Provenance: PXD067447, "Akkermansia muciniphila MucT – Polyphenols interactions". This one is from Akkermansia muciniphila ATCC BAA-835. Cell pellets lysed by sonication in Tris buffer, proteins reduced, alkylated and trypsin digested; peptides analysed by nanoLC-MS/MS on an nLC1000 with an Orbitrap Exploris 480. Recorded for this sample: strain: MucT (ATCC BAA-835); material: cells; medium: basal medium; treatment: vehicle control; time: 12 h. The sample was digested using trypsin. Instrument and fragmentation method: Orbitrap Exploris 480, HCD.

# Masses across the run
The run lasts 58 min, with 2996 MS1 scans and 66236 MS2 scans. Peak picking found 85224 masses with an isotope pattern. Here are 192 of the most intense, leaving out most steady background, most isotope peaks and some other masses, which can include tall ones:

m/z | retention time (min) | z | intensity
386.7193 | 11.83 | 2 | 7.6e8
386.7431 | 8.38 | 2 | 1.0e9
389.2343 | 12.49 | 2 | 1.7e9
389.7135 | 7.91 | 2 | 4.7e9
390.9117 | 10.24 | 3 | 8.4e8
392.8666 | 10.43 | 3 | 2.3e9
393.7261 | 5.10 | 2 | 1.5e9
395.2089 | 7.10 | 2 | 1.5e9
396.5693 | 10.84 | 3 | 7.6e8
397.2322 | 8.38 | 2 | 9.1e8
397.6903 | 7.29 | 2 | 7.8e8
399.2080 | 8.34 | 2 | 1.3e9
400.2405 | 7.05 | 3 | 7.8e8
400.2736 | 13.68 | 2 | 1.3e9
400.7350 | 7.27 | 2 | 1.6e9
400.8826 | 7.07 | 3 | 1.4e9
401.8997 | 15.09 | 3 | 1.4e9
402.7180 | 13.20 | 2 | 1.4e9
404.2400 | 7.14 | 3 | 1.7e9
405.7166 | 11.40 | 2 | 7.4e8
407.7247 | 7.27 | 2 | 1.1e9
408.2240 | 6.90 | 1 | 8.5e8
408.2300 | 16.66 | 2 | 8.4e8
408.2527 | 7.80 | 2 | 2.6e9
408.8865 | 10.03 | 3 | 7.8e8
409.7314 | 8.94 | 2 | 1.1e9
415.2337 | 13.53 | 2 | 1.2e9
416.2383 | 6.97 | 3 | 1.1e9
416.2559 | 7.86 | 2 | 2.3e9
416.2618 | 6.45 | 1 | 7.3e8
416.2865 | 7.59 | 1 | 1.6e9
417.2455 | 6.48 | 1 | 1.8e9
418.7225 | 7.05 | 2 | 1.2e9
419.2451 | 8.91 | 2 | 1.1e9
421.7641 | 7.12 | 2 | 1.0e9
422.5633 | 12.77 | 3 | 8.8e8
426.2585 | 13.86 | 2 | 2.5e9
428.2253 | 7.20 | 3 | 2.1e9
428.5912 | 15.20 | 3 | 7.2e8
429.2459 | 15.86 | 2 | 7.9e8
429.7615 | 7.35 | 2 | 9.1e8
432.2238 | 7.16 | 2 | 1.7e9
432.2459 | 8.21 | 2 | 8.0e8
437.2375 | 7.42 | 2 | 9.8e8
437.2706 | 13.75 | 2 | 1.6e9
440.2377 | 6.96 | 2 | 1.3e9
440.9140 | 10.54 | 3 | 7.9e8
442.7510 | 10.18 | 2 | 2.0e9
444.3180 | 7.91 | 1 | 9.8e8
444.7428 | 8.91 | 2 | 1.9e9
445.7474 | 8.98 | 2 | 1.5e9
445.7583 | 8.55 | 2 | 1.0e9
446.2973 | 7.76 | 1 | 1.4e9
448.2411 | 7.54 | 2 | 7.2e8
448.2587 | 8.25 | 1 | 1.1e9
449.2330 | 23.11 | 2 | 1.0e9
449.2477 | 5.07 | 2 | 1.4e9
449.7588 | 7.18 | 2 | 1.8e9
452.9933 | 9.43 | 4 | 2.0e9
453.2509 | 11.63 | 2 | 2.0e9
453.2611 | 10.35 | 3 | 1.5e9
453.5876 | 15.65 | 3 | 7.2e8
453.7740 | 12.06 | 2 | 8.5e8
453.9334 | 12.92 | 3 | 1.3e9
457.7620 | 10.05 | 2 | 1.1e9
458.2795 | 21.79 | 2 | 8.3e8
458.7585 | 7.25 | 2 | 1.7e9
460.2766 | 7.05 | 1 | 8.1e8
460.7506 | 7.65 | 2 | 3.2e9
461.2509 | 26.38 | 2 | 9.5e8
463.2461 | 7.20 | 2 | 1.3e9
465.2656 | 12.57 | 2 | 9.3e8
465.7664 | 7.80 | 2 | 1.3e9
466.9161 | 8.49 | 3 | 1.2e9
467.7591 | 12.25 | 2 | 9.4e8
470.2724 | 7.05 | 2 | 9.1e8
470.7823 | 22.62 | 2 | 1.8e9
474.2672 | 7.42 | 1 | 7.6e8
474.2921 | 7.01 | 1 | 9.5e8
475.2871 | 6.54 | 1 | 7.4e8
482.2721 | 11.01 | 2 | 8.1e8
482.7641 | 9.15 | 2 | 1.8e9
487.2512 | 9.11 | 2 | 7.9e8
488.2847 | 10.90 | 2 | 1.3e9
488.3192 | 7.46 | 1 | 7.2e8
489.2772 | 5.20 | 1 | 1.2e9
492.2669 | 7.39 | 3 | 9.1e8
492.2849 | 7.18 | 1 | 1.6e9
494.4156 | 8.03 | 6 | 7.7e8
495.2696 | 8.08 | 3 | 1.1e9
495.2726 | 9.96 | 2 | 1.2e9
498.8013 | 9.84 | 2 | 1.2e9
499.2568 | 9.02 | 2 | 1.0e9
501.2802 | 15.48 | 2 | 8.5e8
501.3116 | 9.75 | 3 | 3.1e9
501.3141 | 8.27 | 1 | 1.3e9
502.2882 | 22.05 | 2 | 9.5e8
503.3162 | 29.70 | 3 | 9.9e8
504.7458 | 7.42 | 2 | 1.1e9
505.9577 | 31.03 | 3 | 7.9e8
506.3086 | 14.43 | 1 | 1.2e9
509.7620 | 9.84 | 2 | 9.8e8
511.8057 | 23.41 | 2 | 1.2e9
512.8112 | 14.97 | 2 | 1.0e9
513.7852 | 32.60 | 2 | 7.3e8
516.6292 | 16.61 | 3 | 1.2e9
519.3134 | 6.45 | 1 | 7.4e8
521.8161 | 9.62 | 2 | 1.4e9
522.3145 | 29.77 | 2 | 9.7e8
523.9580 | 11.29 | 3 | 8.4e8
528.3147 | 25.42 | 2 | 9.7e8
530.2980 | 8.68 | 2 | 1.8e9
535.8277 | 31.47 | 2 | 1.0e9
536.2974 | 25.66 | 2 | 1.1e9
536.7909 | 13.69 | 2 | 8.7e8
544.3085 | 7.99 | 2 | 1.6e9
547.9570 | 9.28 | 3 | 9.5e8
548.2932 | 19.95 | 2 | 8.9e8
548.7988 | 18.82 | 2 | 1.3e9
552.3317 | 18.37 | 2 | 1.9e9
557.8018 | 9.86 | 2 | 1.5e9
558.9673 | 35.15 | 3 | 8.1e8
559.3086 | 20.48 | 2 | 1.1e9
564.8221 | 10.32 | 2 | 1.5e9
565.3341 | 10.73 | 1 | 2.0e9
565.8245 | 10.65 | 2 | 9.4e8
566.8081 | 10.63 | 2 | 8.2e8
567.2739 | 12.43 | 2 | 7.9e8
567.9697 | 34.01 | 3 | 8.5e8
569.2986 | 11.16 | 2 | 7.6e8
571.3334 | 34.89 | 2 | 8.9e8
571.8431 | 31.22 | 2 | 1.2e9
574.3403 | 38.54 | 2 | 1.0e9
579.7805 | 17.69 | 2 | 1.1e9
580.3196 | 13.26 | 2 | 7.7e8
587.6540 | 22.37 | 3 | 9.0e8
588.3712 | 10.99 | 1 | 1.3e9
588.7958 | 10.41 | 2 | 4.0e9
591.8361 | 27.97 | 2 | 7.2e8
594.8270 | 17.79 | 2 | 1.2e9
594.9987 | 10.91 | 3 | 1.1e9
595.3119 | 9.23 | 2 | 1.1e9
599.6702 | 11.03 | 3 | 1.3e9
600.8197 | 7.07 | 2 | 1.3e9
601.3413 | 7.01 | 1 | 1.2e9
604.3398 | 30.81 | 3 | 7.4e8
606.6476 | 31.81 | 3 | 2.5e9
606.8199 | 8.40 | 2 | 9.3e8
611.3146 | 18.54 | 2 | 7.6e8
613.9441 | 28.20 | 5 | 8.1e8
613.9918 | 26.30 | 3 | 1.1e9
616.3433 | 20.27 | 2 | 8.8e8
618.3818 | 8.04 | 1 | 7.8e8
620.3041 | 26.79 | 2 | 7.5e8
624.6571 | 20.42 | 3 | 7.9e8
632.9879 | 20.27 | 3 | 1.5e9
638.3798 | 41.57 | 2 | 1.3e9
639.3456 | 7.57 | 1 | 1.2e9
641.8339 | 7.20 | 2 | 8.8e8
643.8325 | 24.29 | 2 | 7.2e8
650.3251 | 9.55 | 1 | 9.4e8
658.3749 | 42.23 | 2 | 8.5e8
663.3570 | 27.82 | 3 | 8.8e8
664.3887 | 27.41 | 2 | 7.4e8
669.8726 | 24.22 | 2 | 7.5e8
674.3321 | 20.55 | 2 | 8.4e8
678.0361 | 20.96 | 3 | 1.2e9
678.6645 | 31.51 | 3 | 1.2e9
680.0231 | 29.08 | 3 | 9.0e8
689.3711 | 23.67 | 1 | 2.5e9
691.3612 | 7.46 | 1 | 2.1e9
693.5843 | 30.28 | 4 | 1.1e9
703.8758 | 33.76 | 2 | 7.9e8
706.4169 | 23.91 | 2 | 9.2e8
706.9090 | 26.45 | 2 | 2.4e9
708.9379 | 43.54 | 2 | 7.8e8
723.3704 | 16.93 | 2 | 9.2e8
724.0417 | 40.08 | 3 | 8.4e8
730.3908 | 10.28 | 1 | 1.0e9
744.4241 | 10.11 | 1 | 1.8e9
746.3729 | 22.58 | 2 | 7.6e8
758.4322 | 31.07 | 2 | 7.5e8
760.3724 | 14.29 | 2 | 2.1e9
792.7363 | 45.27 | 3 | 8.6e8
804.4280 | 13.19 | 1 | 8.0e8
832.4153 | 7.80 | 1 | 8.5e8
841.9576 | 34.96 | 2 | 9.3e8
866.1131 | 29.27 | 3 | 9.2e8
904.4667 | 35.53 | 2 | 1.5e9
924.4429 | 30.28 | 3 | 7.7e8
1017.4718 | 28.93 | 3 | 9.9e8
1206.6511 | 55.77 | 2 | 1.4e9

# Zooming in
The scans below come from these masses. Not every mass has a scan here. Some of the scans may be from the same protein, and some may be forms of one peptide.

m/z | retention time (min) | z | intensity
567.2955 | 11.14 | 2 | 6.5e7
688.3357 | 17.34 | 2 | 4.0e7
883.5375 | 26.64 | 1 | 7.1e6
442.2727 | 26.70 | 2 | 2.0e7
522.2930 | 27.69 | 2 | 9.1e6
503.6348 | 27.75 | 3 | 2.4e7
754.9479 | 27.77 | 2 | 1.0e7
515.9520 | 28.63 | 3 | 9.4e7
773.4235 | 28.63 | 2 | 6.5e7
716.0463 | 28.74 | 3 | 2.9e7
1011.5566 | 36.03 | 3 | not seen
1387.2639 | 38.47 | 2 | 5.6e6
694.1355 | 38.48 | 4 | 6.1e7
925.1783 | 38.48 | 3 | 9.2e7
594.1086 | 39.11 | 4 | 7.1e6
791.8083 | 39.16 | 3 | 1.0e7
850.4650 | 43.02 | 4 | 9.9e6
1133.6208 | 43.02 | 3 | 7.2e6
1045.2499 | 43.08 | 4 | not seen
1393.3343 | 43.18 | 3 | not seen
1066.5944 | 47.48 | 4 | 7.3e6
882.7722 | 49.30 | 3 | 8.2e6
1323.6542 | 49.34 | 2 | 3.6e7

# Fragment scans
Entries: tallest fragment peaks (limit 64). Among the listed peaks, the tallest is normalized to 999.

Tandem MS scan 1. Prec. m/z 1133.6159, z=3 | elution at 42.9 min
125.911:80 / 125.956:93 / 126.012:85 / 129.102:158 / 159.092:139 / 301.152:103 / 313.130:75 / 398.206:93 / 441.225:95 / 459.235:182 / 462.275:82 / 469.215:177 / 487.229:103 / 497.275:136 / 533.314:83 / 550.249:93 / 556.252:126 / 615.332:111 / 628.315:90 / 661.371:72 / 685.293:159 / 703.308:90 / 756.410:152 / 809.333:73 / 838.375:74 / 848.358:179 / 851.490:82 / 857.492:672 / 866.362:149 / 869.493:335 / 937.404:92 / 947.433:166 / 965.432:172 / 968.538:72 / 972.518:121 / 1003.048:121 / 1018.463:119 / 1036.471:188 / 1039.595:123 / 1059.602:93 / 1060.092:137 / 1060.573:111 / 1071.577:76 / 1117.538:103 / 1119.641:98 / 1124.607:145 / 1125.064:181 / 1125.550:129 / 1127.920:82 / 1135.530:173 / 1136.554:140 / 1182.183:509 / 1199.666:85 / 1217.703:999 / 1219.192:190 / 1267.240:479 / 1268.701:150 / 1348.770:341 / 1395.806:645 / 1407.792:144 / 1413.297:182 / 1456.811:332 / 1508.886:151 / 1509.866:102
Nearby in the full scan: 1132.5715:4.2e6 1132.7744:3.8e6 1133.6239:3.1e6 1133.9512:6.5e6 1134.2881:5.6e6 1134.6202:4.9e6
What each peak is: y4 at 462.275 | y5 at 533.314 | y6 at 661.371 | y8 at 857.492 | y9 at 972.518 | y10 at 1071.577 | y11 at 1199.666 | y13 at 1395.806 | y14 at 1508.886 | y22^2+ at 1182.183 | y23^2+ at 1217.703 | y24^2+ at 1267.240 | y25^2+ at 1348.770 | y26^2+ at 1413.297 | y27^2+ at 1456.811 | b4 at 301.152 | b5 at 487.229 | b7 at 703.308 | b8 at 866.362 | b9 at 965.432 | b10 at 1036.471 | b11 at 1135.530 | b5-H2O at 469.215 | b6-H2O at 556.252 | b7-H2O at 685.293 | b8-H2O at 848.358 | b9-H2O at 947.433 | b10-H2O at 1018.463 | b11-H2O at 1117.538 | a2 at 129.102 | a5 at 459.235 | a8 at 838.375 | parent-NH3^3+ at 1127.920 | internal-PSVN at 398.206 | internal-PSVNV at 497.275 | internal-PSVNVM at 628.315 | immonium W at 159.092
Sequences that fit:
  GVGSWSEYVAVPSVNVMKLPVKVDPVQAAMLK - 0.70
  GVGSWSEYVAVPAVNVM[+15.9949]KLPVKVDPVQAAMLK - 0.25

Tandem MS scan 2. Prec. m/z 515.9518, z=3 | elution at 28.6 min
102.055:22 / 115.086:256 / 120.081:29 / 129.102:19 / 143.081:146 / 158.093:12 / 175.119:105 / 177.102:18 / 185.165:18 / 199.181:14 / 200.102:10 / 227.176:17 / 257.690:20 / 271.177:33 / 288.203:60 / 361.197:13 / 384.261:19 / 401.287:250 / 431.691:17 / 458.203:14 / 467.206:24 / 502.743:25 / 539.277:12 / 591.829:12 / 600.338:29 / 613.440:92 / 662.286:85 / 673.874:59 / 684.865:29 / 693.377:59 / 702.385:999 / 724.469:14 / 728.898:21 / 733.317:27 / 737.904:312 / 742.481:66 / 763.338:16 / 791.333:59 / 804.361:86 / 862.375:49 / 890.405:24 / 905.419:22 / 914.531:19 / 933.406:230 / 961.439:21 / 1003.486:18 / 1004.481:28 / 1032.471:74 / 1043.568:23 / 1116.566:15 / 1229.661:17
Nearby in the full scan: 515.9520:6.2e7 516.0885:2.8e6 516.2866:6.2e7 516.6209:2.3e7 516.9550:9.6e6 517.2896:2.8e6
What each peak is: y1 at 175.119 | y2 at 288.203 | y3 at 401.287 | y4^2+ at 257.690 | y5 at 613.440 | y6 at 742.481 | y8 at 914.531 | y9 at 1043.568 | y10^2+ at 600.338 | y11^2+ at 673.874 | y12^2+ at 702.385 | y13^2+ at 737.904 | b2 at 143.081 | b3 at 200.102 | b8 at 804.361 | b9 at 933.406 | b9^2+ at 467.206 | b10 at 1032.471 | y1-NH3 at 158.093 | y2-NH3 at 271.177 | y3-NH3 at 384.261 | y6-H2O at 724.469 | y10-NH3^2+ at 591.829 | y12-H2O^2+ at 693.377 | y13-H2O^2+ at 728.898 | b9-H2O^2+ at 458.203 | a2 at 115.086 | a10 at 1004.481 | internal-IL-CO at 199.181 | internal-IL at 227.176 | internal-GFR at 361.197 | immonium E at 102.055 | immonium F at 120.081
Sequences that fit:
  AAGFREGDEVILLR - 0.99

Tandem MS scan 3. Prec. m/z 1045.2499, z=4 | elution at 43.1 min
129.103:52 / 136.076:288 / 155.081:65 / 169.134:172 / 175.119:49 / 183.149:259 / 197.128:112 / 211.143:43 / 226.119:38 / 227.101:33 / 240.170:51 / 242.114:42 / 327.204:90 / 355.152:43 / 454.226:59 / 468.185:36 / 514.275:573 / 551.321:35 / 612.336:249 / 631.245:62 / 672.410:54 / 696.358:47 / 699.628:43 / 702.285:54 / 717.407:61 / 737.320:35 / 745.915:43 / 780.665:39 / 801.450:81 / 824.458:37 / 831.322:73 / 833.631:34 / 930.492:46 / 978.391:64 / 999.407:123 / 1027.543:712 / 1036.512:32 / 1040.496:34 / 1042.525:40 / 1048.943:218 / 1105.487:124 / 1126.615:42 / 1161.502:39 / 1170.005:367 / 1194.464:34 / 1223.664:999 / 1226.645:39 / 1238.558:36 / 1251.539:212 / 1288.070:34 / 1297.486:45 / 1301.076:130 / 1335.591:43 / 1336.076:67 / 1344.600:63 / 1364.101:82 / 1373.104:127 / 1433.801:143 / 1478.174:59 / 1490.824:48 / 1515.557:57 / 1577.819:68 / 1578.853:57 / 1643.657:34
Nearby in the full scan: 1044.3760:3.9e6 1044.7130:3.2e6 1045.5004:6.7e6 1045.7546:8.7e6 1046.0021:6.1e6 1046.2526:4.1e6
What each peak is: y1 at 175.119 | y6 at 672.410 | y7 at 801.450 | y8 at 930.492 | y9 at 1027.543 | y9^2+ at 514.275 | y10 at 1126.615 | y11 at 1223.664 | y11^2+ at 612.336 | y13 at 1433.801 | y13^2+ at 717.407 | y14 at 1490.824 | y14^2+ at 745.915 | b4 at 468.185 | b5 at 631.245 | b6 at 702.285 | b7 at 831.322 | b8 at 978.391 | b10 at 1194.464 | b11 at 1297.486 | b13 at 1515.557 | b14 at 1643.657 | b17^2+ at 999.407 | b18^2+ at 1048.943 | b18^3+ at 699.628 | b19^2+ at 1105.487 | b19^3+ at 737.320 | b20^2+ at 1170.005 | b21^2+ at 1251.539 | b22^2+ at 1301.076 | b23^2+ at 1344.600 | b24^2+ at 1373.104 | b26^2+ at 1478.174 | b20-NH3^2+ at 1161.502 | b23-H2O^2+ at 1335.591 | b23-NH3^2+ at 1336.076 | b24-H2O^2+ at 1364.101 | internal-GP at 155.081 | internal-PV-CO at 169.134 | internal-PI-CO at 183.149 | internal-PV at 197.128 | internal-PI at 211.143 | internal-PQ at 226.119 | internal-PE at 227.101 | internal-SGP at 242.114 | internal-PQEVLE at 696.358 | immonium Y at 136.076
Sequences that fit:
  SENHYAEFSECSMKPQEVLEYVSGPIPVPEEGEVLVR - 0.99

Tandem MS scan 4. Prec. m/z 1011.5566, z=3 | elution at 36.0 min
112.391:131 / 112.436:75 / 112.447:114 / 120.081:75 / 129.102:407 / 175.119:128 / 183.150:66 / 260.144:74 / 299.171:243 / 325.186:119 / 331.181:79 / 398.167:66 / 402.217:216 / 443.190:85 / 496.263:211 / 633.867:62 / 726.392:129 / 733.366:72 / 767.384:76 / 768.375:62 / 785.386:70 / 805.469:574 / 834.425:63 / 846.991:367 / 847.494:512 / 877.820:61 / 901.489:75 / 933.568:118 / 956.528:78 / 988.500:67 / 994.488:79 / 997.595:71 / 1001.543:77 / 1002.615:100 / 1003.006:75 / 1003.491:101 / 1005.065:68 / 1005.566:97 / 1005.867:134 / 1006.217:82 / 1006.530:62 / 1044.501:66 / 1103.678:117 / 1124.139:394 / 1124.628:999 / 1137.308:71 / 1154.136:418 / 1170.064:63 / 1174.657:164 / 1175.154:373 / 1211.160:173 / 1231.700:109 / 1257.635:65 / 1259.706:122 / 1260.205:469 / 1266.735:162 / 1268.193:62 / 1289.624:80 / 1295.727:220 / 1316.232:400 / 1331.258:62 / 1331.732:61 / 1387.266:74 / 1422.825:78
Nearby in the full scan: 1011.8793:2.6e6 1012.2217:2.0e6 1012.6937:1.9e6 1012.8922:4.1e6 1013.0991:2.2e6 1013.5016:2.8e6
What each peak is: y1 at 175.119 | y4 at 496.263 | y7 at 805.469 | y8 at 933.568 | y10 at 1103.678 | y11 at 1266.735 | y11^2+ at 633.867 | y13 at 1422.825 | y21^2+ at 1154.136 | y22^2+ at 1211.160 | y24^2+ at 1316.232 | y26^2+ at 1387.266 | b2 at 260.144 | b3 at 331.181 | b4 at 402.217 | b7 at 726.392 | b16^2+ at 834.425 | b24-H2O^2+ at 1260.205 | internal-PIN at 325.186 | internal-NPAD at 398.167 | immonium F at 120.081
Sequences that fit:
  MKAAPINPADINFVQGVYGLKPVLPHSR - 0.90

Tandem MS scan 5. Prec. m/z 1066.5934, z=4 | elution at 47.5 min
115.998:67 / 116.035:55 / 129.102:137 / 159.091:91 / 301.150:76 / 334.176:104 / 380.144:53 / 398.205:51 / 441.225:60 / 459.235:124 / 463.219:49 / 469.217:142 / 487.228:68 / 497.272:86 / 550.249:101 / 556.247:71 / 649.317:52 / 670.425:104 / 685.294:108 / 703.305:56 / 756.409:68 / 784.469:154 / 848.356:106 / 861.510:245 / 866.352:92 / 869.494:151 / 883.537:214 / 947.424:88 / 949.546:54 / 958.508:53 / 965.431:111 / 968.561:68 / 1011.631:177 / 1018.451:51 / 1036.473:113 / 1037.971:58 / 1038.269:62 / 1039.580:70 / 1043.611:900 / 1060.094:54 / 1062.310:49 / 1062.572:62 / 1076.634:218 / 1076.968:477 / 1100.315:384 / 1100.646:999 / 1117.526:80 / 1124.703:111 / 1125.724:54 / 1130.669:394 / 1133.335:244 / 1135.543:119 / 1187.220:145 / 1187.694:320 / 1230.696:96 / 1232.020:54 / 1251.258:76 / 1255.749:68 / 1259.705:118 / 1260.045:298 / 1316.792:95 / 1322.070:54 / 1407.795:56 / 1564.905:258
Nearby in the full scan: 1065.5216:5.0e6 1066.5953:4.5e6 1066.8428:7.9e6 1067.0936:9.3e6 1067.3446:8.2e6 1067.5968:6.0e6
What each peak is: y6 at 670.425 | y7 at 784.469 | y8 at 883.537 | y9 at 1011.631 | y10 at 1124.703 | y11 at 1255.749 | y16^2+ at 861.510 | y18^2+ at 968.561 | y21^2+ at 1130.669 | y22^2+ at 1187.220 | y23^2+ at 1251.258 | y24^2+ at 1316.792 | y29^2+ at 1564.905 | y29^3+ at 1043.611 | y30^3+ at 1076.634 | y31^3+ at 1100.315 | y32^3+ at 1133.335 | y33^3+ at 1187.694 | y34^3+ at 1230.696 | y35^3+ at 1259.705 | b4 at 301.150 | b5 at 487.228 | b7 at 703.305 | b8 at 866.352 | b9 at 965.431 | b10 at 1036.473 | b11 at 1135.543 | b5-H2O at 469.217 | b6-H2O at 556.247 | b7-H2O at 685.294 | b8-H2O at 848.356 | b9-H2O at 947.424 | b10-H2O at 1018.451 | b11-H2O at 1117.526 | a2 at 129.102 | a5 at 459.235 | internal-YVA at 334.176 | internal-SEY at 380.144 | internal-PSVN at 398.205 | internal-EYVA at 463.219 | internal-PSVNV at 497.272 | immonium W at 159.091 | y30^3+ isotope at 1076.968 | y31^3+ isotope at 1100.646 | y35^3+ isotope at 1260.045
Sequences that fit:
  GVGSWSEYVAVPSVNVMKLPVKVDPVQAAMLKVNPLTALR - 0.99

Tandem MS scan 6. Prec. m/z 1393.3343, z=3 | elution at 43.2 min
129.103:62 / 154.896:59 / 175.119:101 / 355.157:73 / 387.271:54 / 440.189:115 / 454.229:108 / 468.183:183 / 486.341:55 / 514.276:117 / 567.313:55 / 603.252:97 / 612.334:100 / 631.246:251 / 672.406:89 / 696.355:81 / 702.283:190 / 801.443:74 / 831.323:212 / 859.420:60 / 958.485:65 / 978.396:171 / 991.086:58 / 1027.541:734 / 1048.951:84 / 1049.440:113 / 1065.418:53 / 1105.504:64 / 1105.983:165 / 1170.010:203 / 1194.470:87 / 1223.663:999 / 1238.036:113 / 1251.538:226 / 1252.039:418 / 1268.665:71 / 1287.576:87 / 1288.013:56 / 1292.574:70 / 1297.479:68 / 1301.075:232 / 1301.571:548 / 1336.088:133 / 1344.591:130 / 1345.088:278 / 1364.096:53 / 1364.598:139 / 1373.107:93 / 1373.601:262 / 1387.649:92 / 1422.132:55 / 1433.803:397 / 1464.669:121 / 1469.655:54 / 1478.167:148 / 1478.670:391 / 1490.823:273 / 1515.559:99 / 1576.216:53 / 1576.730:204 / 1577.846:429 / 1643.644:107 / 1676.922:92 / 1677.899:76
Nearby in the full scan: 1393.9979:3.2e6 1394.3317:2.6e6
Same neutral mass as scan 3, at another charge and at about the same time. The peaks in common include that scan's y6, y7, y9, y9^2+, y11, y11^2+, y13 and y14.
What each peak is: y1 at 175.119 | y3 at 387.271 | y4 at 486.341 | y6 at 672.406 | y7 at 801.443 | y9 at 1027.541 | y9^2+ at 514.276 | y11 at 1223.663 | y11^2+ at 612.334 | y13 at 1433.803 | y14 at 1490.823 | y15 at 1577.846 | y16 at 1676.922 | b4 at 468.183 | b5 at 631.246 | b6 at 702.283 | b7 at 831.323 | b8 at 978.396 | b9 at 1065.418 | b10 at 1194.470 | b11 at 1297.479 | b13 at 1515.559 | b14 at 1643.644 | b18^2+ at 1048.951 | b20^2+ at 1170.010 | b21^2+ at 1251.538 | b22^2+ at 1301.075 | b23^2+ at 1344.591 | b24^2+ at 1373.107 | b26^2+ at 1478.167 | b28^2+ at 1576.216 | b22-NH3^2+ at 1292.574 | b23-NH3^2+ at 1336.088 | b24-H2O^2+ at 1364.096 | b24-NH3^2+ at 1364.598 | b26-NH3^2+ at 1469.655 | a4 at 440.189 | a5 at 603.252 | parent-NH3^3+ at 1387.649 | internal-PQEV at 454.229 | internal-PQEVL at 567.313 | internal-PQEVLE at 696.355 | b21^2+ isotope at 1252.039 | b22^2+ isotope at 1301.571 | b23^2+ isotope at 1345.088 | b24^2+ isotope at 1373.601 | b26^2+ isotope at 1478.670
Sequences that fit:
  SENHYAEFSECSMKPQEVLEYVSGPIPVPEEGEVLVR - 0.99

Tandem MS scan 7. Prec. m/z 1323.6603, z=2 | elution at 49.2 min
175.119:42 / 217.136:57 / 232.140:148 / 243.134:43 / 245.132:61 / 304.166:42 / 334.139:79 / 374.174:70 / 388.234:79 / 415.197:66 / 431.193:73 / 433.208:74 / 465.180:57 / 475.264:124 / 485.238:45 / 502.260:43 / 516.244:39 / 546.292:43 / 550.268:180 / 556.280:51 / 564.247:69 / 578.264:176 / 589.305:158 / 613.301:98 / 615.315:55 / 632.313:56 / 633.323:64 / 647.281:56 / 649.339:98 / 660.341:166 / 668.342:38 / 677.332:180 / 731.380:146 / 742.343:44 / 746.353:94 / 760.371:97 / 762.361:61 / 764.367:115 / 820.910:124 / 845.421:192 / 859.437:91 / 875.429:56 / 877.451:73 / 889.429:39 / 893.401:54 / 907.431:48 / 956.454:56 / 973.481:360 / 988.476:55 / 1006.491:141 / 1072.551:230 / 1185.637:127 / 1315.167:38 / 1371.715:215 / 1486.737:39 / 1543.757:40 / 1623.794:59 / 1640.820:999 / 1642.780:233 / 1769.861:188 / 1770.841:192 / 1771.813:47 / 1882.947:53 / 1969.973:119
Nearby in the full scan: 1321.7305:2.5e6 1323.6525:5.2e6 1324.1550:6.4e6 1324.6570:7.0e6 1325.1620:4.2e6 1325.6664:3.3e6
What each peak is: y1 at 175.119 | y2 at 232.140 | y4 at 388.234 | y5 at 475.264 | y6 at 589.305 | y7 at 660.341 | y8 at 731.380 | y9 at 845.421 | y10 at 973.481 | y11 at 1072.551 | y12 at 1185.637 | y13 at 1371.715 | y14 at 1486.737 | y15 at 1543.757 | y16 at 1640.820 | y16^2+ at 820.910 | y17 at 1769.861 | y18 at 1882.947 | y19 at 1969.973 | b2 at 245.132 | b3 at 374.174 | b4 at 431.193 | b5 at 578.264 | b6 at 677.332 | b7 at 764.367 | b8 at 877.451 | b9 at 1006.491 | y10-NH3 at 956.454 | y16-NH3 at 1623.794 | b7-H2O at 746.353 | b8-H2O at 859.437 | b9-H2O at 988.476 | a2 at 217.136 | a5 at 550.268 | a6 at 649.339 | internal-LE at 243.134 | internal-GFV at 304.166 | internal-EGF at 334.139 | internal-DWL at 415.197 | internal-EGFV at 433.208 | internal-PGDWLV at 668.342
Sequences that fit:
  MLEGFVSLEPGDWLVQNAANSGVGR - 0.99

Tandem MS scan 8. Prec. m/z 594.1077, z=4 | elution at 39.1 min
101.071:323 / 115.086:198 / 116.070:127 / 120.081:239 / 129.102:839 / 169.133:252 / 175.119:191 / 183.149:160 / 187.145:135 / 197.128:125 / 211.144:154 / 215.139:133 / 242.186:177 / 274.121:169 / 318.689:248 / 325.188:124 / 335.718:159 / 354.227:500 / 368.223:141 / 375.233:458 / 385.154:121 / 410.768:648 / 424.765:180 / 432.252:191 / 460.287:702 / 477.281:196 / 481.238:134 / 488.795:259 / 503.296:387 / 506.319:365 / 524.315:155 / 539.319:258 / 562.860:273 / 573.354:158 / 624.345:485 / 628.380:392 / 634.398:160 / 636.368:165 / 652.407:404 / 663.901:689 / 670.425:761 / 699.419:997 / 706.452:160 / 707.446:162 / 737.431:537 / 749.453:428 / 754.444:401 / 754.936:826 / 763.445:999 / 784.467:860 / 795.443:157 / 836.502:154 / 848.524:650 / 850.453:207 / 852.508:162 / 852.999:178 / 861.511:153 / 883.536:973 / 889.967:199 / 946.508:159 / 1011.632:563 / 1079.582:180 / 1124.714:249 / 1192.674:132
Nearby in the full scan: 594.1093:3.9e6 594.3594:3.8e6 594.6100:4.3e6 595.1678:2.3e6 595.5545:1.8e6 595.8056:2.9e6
Relative to scan 5, this peptide measures about 1889.94 Da lighter. Recurring here: that scan's y6, y7, y8, y9, y10 and y16^2+.
What each peak is: y1 at 175.119 | y4 at 460.287 | y6 at 670.425 | y6^2+ at 335.718 | y7 at 784.467 | y8 at 883.536 | y9 at 1011.632 | y9^2+ at 506.319 | y10 at 1124.714 | y10^2+ at 562.860 | y11^2+ at 628.380 | y12^2+ at 663.901 | y13^2+ at 699.419 | y14^2+ at 763.445 | y16^2+ at 861.511 | b2 at 211.144 | b6 at 652.407 | b7 at 749.453 | b7^2+ at 375.233 | b8 at 848.524 | b8^2+ at 424.765 | b9^2+ at 488.795 | b10^2+ at 524.315 | y14-H2O^2+ at 754.444 | y14-NH3^2+ at 754.936 | y16-NH3^2+ at 852.999 | b6-H2O at 634.398 | b14-NH3^2+ at 737.431 | a2 at 183.149 | internal-PV-CO at 169.133 | internal-LT-CO at 187.145 | internal-PV at 197.128 | internal-LT at 215.139 | internal-LK at 242.186 | internal-AAM at 274.121 | internal-PVQ at 325.188 | internal-PVKVD at 539.319 | internal-PVKVDP at 636.368 | immonium Q at 101.071
Sequences that fit:
  LPVKVDPVQAAMLKVNPLTALR - 0.99

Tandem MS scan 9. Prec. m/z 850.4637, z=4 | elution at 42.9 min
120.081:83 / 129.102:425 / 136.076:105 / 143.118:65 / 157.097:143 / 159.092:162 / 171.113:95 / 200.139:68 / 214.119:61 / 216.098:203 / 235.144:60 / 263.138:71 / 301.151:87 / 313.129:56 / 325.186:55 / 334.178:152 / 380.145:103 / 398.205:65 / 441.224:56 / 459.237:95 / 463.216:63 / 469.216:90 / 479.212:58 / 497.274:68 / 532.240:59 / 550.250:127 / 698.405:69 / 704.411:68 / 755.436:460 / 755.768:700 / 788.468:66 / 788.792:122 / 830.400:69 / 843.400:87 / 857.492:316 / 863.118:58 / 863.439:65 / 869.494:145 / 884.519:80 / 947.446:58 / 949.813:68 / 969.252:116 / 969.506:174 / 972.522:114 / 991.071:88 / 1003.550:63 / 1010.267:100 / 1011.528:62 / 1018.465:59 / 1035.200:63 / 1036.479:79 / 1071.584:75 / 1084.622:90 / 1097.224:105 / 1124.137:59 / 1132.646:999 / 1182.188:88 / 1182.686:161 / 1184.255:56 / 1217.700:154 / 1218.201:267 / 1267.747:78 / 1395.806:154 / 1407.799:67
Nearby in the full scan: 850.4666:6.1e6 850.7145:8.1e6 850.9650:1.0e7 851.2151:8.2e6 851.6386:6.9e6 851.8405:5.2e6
Compared with scan 5, this peptide measures about 864.52 Da lighter. Recurring here: scan 5's b4 and b10. Moved by the same mass, divided by the ion's charge: that scan's y21^2+ to 698.405 (y13^2+ here), y24^2+ to 884.519 (y16^2+ here), y29^2+ to 1132.646 (y21^2+ here), y29^3+ to 755.436 (y21^3+ here).
What each peak is: y8 at 857.492 | y9 at 972.522 | y10 at 1071.584 | y13 at 1395.806 | y13^2+ at 698.405 | y16^2+ at 884.519 | y18^2+ at 991.071 | y21^2+ at 1132.646 | y21^3+ at 755.436 | y22^2+ at 1182.188 | y23^2+ at 1217.700 | b2 at 157.097 | b3 at 214.119 | b4 at 301.151 | b10 at 1036.479 | y21-NH3^2+ at 1124.137 | b5-H2O at 469.216 | b10-H2O at 1018.465 | a2 at 129.102 | internal-VA-CO at 143.118 | internal-VA at 171.113 | internal-YV-CO at 235.144 | internal-YV at 263.138 | internal-PVQ at 325.186 | internal-YVA at 334.178 | internal-SEY at 380.145 | internal-PSVN at 398.205 | internal-EYVA at 463.216 | internal-SEYV at 479.212 | internal-PSVNV at 497.274 | immonium Y at 136.076 | immonium W at 159.092 | y21^3+ isotope at 755.768 | y22^2+ isotope at 1182.686 | y23^2+ isotope at 1218.201
Sequences that fit:
  GVGSWSEYVAVPSVNVMKLPVKVDPVQAAMLK - 0.90

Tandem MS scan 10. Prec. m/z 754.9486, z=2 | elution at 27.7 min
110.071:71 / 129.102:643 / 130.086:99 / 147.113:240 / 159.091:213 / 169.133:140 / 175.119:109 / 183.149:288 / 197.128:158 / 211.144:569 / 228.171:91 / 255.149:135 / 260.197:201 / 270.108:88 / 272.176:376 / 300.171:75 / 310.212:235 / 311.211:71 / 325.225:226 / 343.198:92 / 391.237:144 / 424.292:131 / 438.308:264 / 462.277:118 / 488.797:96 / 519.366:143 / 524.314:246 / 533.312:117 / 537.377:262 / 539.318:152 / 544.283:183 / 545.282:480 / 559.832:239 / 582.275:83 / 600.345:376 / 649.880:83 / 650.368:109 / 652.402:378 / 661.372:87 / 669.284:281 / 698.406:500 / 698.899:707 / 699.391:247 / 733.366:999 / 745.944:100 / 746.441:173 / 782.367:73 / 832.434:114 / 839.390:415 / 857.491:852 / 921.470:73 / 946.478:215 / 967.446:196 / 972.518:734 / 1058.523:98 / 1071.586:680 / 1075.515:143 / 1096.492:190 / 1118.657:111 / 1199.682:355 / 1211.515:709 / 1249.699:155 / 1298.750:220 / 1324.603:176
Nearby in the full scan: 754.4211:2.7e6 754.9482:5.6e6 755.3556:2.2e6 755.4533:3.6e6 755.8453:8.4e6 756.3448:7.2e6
Against scan 8, the neutral mass is about 864.52 Da lighter. Shared peaks include that scan's b2, b6, b9^2+ and b10^2+. Moved by the same mass: scan 8's y9 to 147.113 (y1 here), y10 to 260.197 (y2 here).
What each peak is: y1 at 147.113 | y2 at 260.197 | y3 at 391.237 | y4 at 462.277 | y5 at 533.312 | y6 at 661.372 | y8 at 857.491 | y9 at 972.518 | y10 at 1071.586 | y11 at 1199.682 | y11^2+ at 600.345 | y12 at 1298.750 | y12^2+ at 649.880 | y13^2+ at 698.406 | b2 at 211.144 | b3 at 310.212 | b4 at 438.308 | b5 at 537.377 | b6 at 652.402 | b9^2+ at 488.797 | b10^2+ at 524.314 | b11 at 1118.657 | b11^2+ at 559.832 | b12 at 1249.699 | y1-H2O at 129.102 | y1-NH3 at 130.086 | b5-H2O at 519.366 | a2 at 183.149 | parent-H2O^2+ at 745.944 | parent-NH3^2+ at 746.441 | internal-PV-CO at 169.133 | internal-PV at 197.128 | internal-VK at 228.171 | internal-PVK at 325.225 | internal-KVD at 343.198 | internal-PVKV at 424.292 | internal-PVKVD at 539.318
Sequences that fit:
  LPVKVDPVQAAMLK - 0.99
Probable second peptide in the scan: WLDEQGISYEDR (2+, m/z 755.85): y1 at 175.119 | b2 at 300.171 | y5 at 669.284 | y6 at 782.367 | y7 at 839.390 | y8 at 967.446 | y9 at 1096.492 | y10 at 1211.515 | y11 at 1324.603

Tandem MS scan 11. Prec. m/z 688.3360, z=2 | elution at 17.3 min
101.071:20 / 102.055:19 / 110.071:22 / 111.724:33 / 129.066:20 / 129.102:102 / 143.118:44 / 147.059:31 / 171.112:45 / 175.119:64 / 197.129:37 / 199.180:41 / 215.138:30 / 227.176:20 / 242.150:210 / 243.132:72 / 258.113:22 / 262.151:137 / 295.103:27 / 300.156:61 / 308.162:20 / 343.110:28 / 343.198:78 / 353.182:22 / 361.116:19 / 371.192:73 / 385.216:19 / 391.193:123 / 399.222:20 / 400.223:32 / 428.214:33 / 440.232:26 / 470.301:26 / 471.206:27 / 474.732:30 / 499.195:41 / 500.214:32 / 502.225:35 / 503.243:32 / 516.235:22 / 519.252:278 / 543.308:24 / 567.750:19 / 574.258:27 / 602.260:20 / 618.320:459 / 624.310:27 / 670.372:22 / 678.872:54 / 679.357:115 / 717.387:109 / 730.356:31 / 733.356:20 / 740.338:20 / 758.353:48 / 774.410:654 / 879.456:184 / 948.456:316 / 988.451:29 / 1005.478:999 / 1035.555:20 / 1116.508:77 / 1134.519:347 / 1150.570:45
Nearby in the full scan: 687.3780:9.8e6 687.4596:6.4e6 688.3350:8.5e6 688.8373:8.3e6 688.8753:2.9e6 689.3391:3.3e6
What each peak is: y1 at 175.119 | y2 at 262.151 | y3 at 391.193 | y4 at 519.252 | y5 at 618.320 | y6 at 717.387 | y7 at 774.410 | y8 at 948.456 | y8^2+ at 474.732 | y9 at 1005.478 | y9^2+ at 503.243 | y10 at 1134.519 | y11^2+ at 624.310 | b2 at 129.066 | b3 at 242.150 | b4 at 371.192 | b5 at 428.214 | b6 at 602.260 | b8 at 758.353 | y4-NH3 at 502.225 | y9-NH3 at 988.451 | y10-H2O at 1116.508 | b4-H2O at 353.182 | b8-H2O at 740.338 | a2 at 101.071 | a4 at 343.198 | a8 at 730.356 | internal-GL-CO at 143.118 | internal-GL at 171.112 | internal-LE-CO at 215.138 | internal-LE at 243.132 | internal-GLE at 300.156 | internal-EGC[+71.0371] at 361.116 | immonium E at 102.055
Sequences that fit:
  AGLEGC[+71.0371]GVVQESR - 0.90

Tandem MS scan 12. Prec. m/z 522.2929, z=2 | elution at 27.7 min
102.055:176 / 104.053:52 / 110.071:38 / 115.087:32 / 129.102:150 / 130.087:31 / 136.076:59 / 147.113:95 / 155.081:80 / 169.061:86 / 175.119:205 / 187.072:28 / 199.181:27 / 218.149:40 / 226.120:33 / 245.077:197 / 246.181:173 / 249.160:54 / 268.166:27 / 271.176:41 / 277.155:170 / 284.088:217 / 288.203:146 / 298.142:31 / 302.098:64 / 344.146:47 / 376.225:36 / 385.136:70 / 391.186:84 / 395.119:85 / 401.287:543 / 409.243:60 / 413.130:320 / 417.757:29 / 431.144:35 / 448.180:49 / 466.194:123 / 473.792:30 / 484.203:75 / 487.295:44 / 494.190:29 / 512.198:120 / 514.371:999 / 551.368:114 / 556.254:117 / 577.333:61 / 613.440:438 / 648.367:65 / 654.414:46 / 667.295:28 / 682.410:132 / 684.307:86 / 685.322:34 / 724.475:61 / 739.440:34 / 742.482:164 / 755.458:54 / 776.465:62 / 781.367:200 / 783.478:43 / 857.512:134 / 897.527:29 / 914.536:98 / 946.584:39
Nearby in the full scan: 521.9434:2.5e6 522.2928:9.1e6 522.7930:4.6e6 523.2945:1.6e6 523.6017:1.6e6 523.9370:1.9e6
Compared with scan 2, the neutral mass is about 502.26 Da lighter. Shared peaks include scan 2's y1, y2, y3, y5, y6 and y8. Shifted by that mass: that scan's b8 to 302.098 (b3 here), b9 to 431.144 (b4 here).
What each peak is: y1 at 175.119 | y2 at 288.203 | y3 at 401.287 | y4 at 514.371 | y5 at 613.440 | y6 at 742.482 | y7 at 857.512 | y8 at 914.536 | b2 at 187.072 | b3 at 302.098 | b4 at 431.144 | y2-NH3 at 271.176 | y6-H2O at 724.475 | b2-H2O at 169.061 | b3-H2O at 284.088 | b4-H2O at 413.130 | b5-H2O at 512.198 | a1 at 102.055 | internal-DE at 245.077 | internal-DEV at 344.146
Sequences that fit:
  EGDEVILLR - 0.99

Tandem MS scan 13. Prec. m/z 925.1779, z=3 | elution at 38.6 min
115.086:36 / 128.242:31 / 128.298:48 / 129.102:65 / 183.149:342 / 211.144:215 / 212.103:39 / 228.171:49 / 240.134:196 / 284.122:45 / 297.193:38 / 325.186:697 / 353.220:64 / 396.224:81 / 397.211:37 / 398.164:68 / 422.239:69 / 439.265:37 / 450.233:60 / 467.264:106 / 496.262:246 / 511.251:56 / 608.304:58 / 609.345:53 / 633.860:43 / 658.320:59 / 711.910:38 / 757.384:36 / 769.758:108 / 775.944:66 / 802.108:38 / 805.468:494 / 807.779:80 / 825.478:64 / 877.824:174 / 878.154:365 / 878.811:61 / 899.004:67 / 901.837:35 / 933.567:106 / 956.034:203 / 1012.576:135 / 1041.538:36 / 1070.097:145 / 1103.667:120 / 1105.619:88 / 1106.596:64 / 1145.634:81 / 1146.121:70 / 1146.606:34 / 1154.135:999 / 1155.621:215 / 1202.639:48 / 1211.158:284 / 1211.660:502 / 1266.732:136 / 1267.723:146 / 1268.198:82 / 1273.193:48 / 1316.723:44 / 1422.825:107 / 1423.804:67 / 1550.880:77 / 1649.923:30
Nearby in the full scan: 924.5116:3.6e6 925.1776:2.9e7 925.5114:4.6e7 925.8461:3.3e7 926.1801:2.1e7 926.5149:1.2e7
Compared with scan 4, the neutral mass is about 259.14 Da lighter. Recurring here: scan 4's y4, y7, y8, y10, y11, y13, y21^2+ and y22^2+. Shifted by that mass: scan 4's b7 to 467.264 (b5 here).
What each peak is: y4 at 496.262 | y5 at 609.345 | y7 at 805.468 | y8 at 933.567 | y10 at 1103.667 | y11 at 1266.732 | y13 at 1422.825 | y13^2+ at 711.910 | y14 at 1550.880 | y14^2+ at 775.944 | y15^2+ at 825.478 | y16^2+ at 899.004 | y17^2+ at 956.034 | y18^2+ at 1012.576 | y19^2+ at 1070.097 | y20^2+ at 1105.619 | y21^2+ at 1154.135 | y22^2+ at 1211.158 | y24^3+ at 877.824 | b3 at 240.134 | b4 at 353.220 | b5 at 467.264 | y21-NH3^2+ at 1145.634 | y22-NH3^2+ at 1202.639 | b5-NH3 at 450.233 | a2 at 115.086 | a5 at 439.265 | internal-PI-CO at 183.149 | internal-PI at 211.144 | internal-NP at 212.103 | internal-PAD at 284.122 | internal-PIN at 325.186 | internal-APIN at 396.224 | internal-PADI at 397.211 | internal-NPAD at 398.164 | internal-PINP at 422.239 | internal-PADIN at 511.251 | internal-PINPAD at 608.304 | internal-PADINF at 658.320 | y24^3+ isotope at 878.154 | y22^2+ isotope at 1211.660
Sequences that fit:
  AAPINPADINFVQGVYGLKPVLPHSR - 0.99

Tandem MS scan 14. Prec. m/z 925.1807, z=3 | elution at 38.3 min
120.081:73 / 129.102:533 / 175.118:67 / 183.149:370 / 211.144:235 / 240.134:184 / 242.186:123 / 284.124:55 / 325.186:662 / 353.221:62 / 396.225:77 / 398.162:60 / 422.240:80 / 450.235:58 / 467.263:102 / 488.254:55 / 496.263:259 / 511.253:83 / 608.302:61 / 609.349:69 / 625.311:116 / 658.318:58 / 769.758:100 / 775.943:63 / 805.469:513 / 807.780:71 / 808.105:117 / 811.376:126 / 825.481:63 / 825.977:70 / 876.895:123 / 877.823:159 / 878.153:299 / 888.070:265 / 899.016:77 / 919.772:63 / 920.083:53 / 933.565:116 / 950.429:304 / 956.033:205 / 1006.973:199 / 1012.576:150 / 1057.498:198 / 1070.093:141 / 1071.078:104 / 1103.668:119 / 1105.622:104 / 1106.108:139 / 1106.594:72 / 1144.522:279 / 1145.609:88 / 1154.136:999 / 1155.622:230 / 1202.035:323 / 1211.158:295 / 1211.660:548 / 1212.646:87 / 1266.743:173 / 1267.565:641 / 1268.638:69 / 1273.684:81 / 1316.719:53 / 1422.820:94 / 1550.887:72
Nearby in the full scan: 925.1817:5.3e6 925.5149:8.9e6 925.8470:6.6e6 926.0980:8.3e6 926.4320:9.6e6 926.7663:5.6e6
The same precursor as scan 13 and at about the same time. Recurring here: that scan's y16^2+, y17^2+, y18^2+, y19^2+, y20^2+, y21^2+, y22^2+ and y24^3+.
What each peak is: y1 at 175.118 | y4 at 496.263 | y5 at 609.349 | y7 at 805.469 | y8 at 933.565 | y10 at 1103.668 | y11 at 1266.743 | y13 at 1422.820 | y14 at 1550.887 | y14^2+ at 775.943 | y15^2+ at 825.481 | y16^2+ at 899.016 | y17^2+ at 956.033 | y18^2+ at 1012.576 | y19^2+ at 1070.093 | y20^2+ at 1105.622 | y21^2+ at 1154.136 | y22^2+ at 1211.158 | y24^3+ at 877.823 | b3 at 240.134 | b4 at 353.221 | b5 at 467.263 | y21-NH3^2+ at 1145.609 | b5-NH3 at 450.235 | internal-PAD at 284.124 | internal-PIN at 325.186 | internal-APIN at 396.225 | internal-PINP at 422.240 | internal-PADIN at 511.253 | internal-PINPAD at 608.302 | internal-PADINF at 658.318 | immonium F at 120.081 | y15^2+ isotope at 825.977 | y24^3+ isotope at 878.153 | y22^2+ isotope at 1211.660
Sequences that fit:
  AAPINPADINFVQGVYGLKPVLPHSR - 0.99

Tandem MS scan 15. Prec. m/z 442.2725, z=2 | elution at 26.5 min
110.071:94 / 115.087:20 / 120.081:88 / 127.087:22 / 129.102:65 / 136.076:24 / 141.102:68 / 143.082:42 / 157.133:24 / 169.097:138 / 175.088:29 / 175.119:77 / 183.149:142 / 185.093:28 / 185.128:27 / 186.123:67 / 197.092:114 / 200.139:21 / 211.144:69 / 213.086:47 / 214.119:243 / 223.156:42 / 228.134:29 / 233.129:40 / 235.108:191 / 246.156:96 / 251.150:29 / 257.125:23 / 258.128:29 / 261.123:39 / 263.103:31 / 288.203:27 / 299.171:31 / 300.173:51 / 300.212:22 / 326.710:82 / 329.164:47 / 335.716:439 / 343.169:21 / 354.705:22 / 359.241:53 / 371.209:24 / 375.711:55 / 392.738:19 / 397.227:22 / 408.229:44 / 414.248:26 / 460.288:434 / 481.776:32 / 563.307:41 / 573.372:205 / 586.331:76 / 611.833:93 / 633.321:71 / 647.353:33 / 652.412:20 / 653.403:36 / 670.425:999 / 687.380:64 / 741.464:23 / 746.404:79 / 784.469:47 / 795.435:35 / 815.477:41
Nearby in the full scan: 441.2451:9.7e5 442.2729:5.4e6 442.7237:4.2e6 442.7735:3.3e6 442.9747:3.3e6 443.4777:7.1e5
Compared with scan 8, the neutral mass is about 1489.87 Da lighter. Shared peaks include that scan's y1, y4, y6, y6^2+ and y7.
What each peak is: y1 at 175.119 | y2 at 288.203 | y3 at 359.241 | y4 at 460.288 | y5 at 573.372 | y6 at 670.425 | y6^2+ at 335.716 | y7 at 784.469 | y7^2+ at 392.738 | b2 at 214.119 | y6-H2O at 652.412 | y6-NH3 at 653.403 | y6-H2O^2+ at 326.710 | b2-NH3 at 197.092 | a2 at 186.123 | internal-AL-CO at 157.133 | internal-PL-CO at 183.149 | internal-AL at 185.128 | internal-PL at 211.144
Sequences that fit:
  VNPLTALR - 0.99

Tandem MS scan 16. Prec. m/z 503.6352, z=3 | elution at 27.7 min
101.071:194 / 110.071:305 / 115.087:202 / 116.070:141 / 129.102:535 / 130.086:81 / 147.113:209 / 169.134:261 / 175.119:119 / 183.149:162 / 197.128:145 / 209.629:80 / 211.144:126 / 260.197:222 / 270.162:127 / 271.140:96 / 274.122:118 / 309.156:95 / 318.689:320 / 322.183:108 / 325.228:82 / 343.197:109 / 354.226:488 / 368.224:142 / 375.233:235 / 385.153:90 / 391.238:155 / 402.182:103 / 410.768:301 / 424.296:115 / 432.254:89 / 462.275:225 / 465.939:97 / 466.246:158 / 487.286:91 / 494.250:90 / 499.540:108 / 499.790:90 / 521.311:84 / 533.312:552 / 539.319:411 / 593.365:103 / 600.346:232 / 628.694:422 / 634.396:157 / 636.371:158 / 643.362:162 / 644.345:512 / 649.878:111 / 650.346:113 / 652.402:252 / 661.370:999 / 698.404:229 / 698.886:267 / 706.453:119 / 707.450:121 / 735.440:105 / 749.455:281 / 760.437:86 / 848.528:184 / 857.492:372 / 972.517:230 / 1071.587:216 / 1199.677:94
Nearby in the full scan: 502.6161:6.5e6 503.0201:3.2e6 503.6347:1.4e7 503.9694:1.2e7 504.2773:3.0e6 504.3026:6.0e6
The same neutral mass as scan 10, in a different charge state and at about the same time. Shared peaks include scan 10's y6, y8, y9, y10, y11, y11^2+, y12^2+ and y13^2+.
What each peak is: y1 at 147.113 | y2 at 260.197 | y3 at 391.238 | y4 at 462.275 | y5 at 533.312 | y6 at 661.370 | y7 at 760.437 | y8 at 857.492 | y9 at 972.517 | y10 at 1071.587 | y11 at 1199.677 | y11^2+ at 600.346 | y12^2+ at 649.878 | y13^2+ at 698.404 | y13^3+ at 465.939 | b2 at 211.144 | b6 at 652.402 | b7 at 749.455 | b7^2+ at 375.233 | b8 at 848.528 | y1-H2O at 129.102 | y1-NH3 at 130.086 | y6-NH3 at 644.345 | b6-H2O at 634.396 | a2 at 183.149 | internal-PV-CO at 169.134 | internal-PV at 197.128 | internal-QAA at 271.140 | internal-AAM at 274.122 | internal-KVD at 343.197 | internal-QAAM at 402.182 | internal-PVKVD at 539.319 | internal-PVKVDP at 636.371 | immonium Q at 101.071
Sequences that fit:
  LPVKVDPVQAAMLK - 0.99

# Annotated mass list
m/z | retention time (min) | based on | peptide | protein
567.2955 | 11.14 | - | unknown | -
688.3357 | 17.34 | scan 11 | AGLEGC[+71.0371]GVVQESR | enoyl-[acyl-carrier-protein] reductase (B2URD0)
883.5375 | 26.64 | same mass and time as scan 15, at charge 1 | VNPLTALR | enoyl-[acyl-carrier-protein] reductase (B2URD0)
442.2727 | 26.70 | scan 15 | VNPLTALR | enoyl-[acyl-carrier-protein] reductase (B2URD0)
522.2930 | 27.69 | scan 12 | EGDEVILLR | enoyl-[acyl-carrier-protein] reductase (B2URD0)
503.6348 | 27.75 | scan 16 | LPVKVDPVQAAMLK | enoyl-[acyl-carrier-protein] reductase (B2URD0)
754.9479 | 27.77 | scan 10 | LPVKVDPVQAAMLK | enoyl-[acyl-carrier-protein] reductase (B2URD0)
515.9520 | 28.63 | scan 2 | AAGFREGDEVILLR | enoyl-[acyl-carrier-protein] reductase (B2URD0)
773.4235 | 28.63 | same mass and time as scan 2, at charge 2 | AAGFREGDEVILLR | enoyl-[acyl-carrier-protein] reductase (B2URD0)
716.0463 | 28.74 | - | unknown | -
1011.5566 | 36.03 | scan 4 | MKAAPINPADINFVQGVYGLKPVLPHSR | enoyl-[acyl-carrier-protein] reductase (B2URD0)
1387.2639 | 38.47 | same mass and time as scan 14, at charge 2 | AAPINPADINFVQGVYGLKPVLPHSR | enoyl-[acyl-carrier-protein] reductase (B2URD0)
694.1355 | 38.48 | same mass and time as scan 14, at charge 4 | AAPINPADINFVQGVYGLKPVLPHSR | enoyl-[acyl-carrier-protein] reductase (B2URD0)
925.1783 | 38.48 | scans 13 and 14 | AAPINPADINFVQGVYGLKPVLPHSR | enoyl-[acyl-carrier-protein] reductase (B2URD0)
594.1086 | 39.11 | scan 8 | LPVKVDPVQAAMLKVNPLTALR | enoyl-[acyl-carrier-protein] reductase (B2URD0)
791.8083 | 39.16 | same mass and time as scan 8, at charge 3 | LPVKVDPVQAAMLKVNPLTALR | enoyl-[acyl-carrier-protein] reductase (B2URD0)
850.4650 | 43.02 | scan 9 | GVGSWSEYVAVPSVNVMKLPVKVDPVQAAMLK | enoyl-[acyl-carrier-protein] reductase (B2URD0)
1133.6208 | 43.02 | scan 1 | GVGSWSEYVAVPSVNVMKLPVKVDPVQAAMLK (uncertain) | enoyl-[acyl-carrier-protein] reductase (B2URD0), if the peptide is right
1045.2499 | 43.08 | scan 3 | SENHYAEFSECSMKPQEVLEYVSGPIPVPEEGEVLVR | enoyl-[acyl-carrier-protein] reductase (B2URD0)
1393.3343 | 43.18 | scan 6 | SENHYAEFSECSMKPQEVLEYVSGPIPVPEEGEVLVR | enoyl-[acyl-carrier-protein] reductase (B2URD0)
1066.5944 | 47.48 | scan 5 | GVGSWSEYVAVPSVNVMKLPVKVDPVQAAMLKVNPLTALR | enoyl-[acyl-carrier-protein] reductase (B2URD0)
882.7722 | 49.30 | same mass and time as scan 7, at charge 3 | MLEGFVSLEPGDWLVQNAANSGVGR | enoyl-[acyl-carrier-protein] reductase (B2URD0)
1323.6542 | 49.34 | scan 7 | MLEGFVSLEPGDWLVQNAANSGVGR | enoyl-[acyl-carrier-protein] reductase (B2URD0)

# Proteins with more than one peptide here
- Scans 2, 3, 4, 5, 6, 7, 8, 9, 10, 11, 12, 13, 14, 15 and 16: 12 peptides of enoyl-[acyl-carrier-protein] reductase (Amuc_1190, B2URD0). These scans cover residues 2-158 of its 333 residues. Scan 1 may belong here too.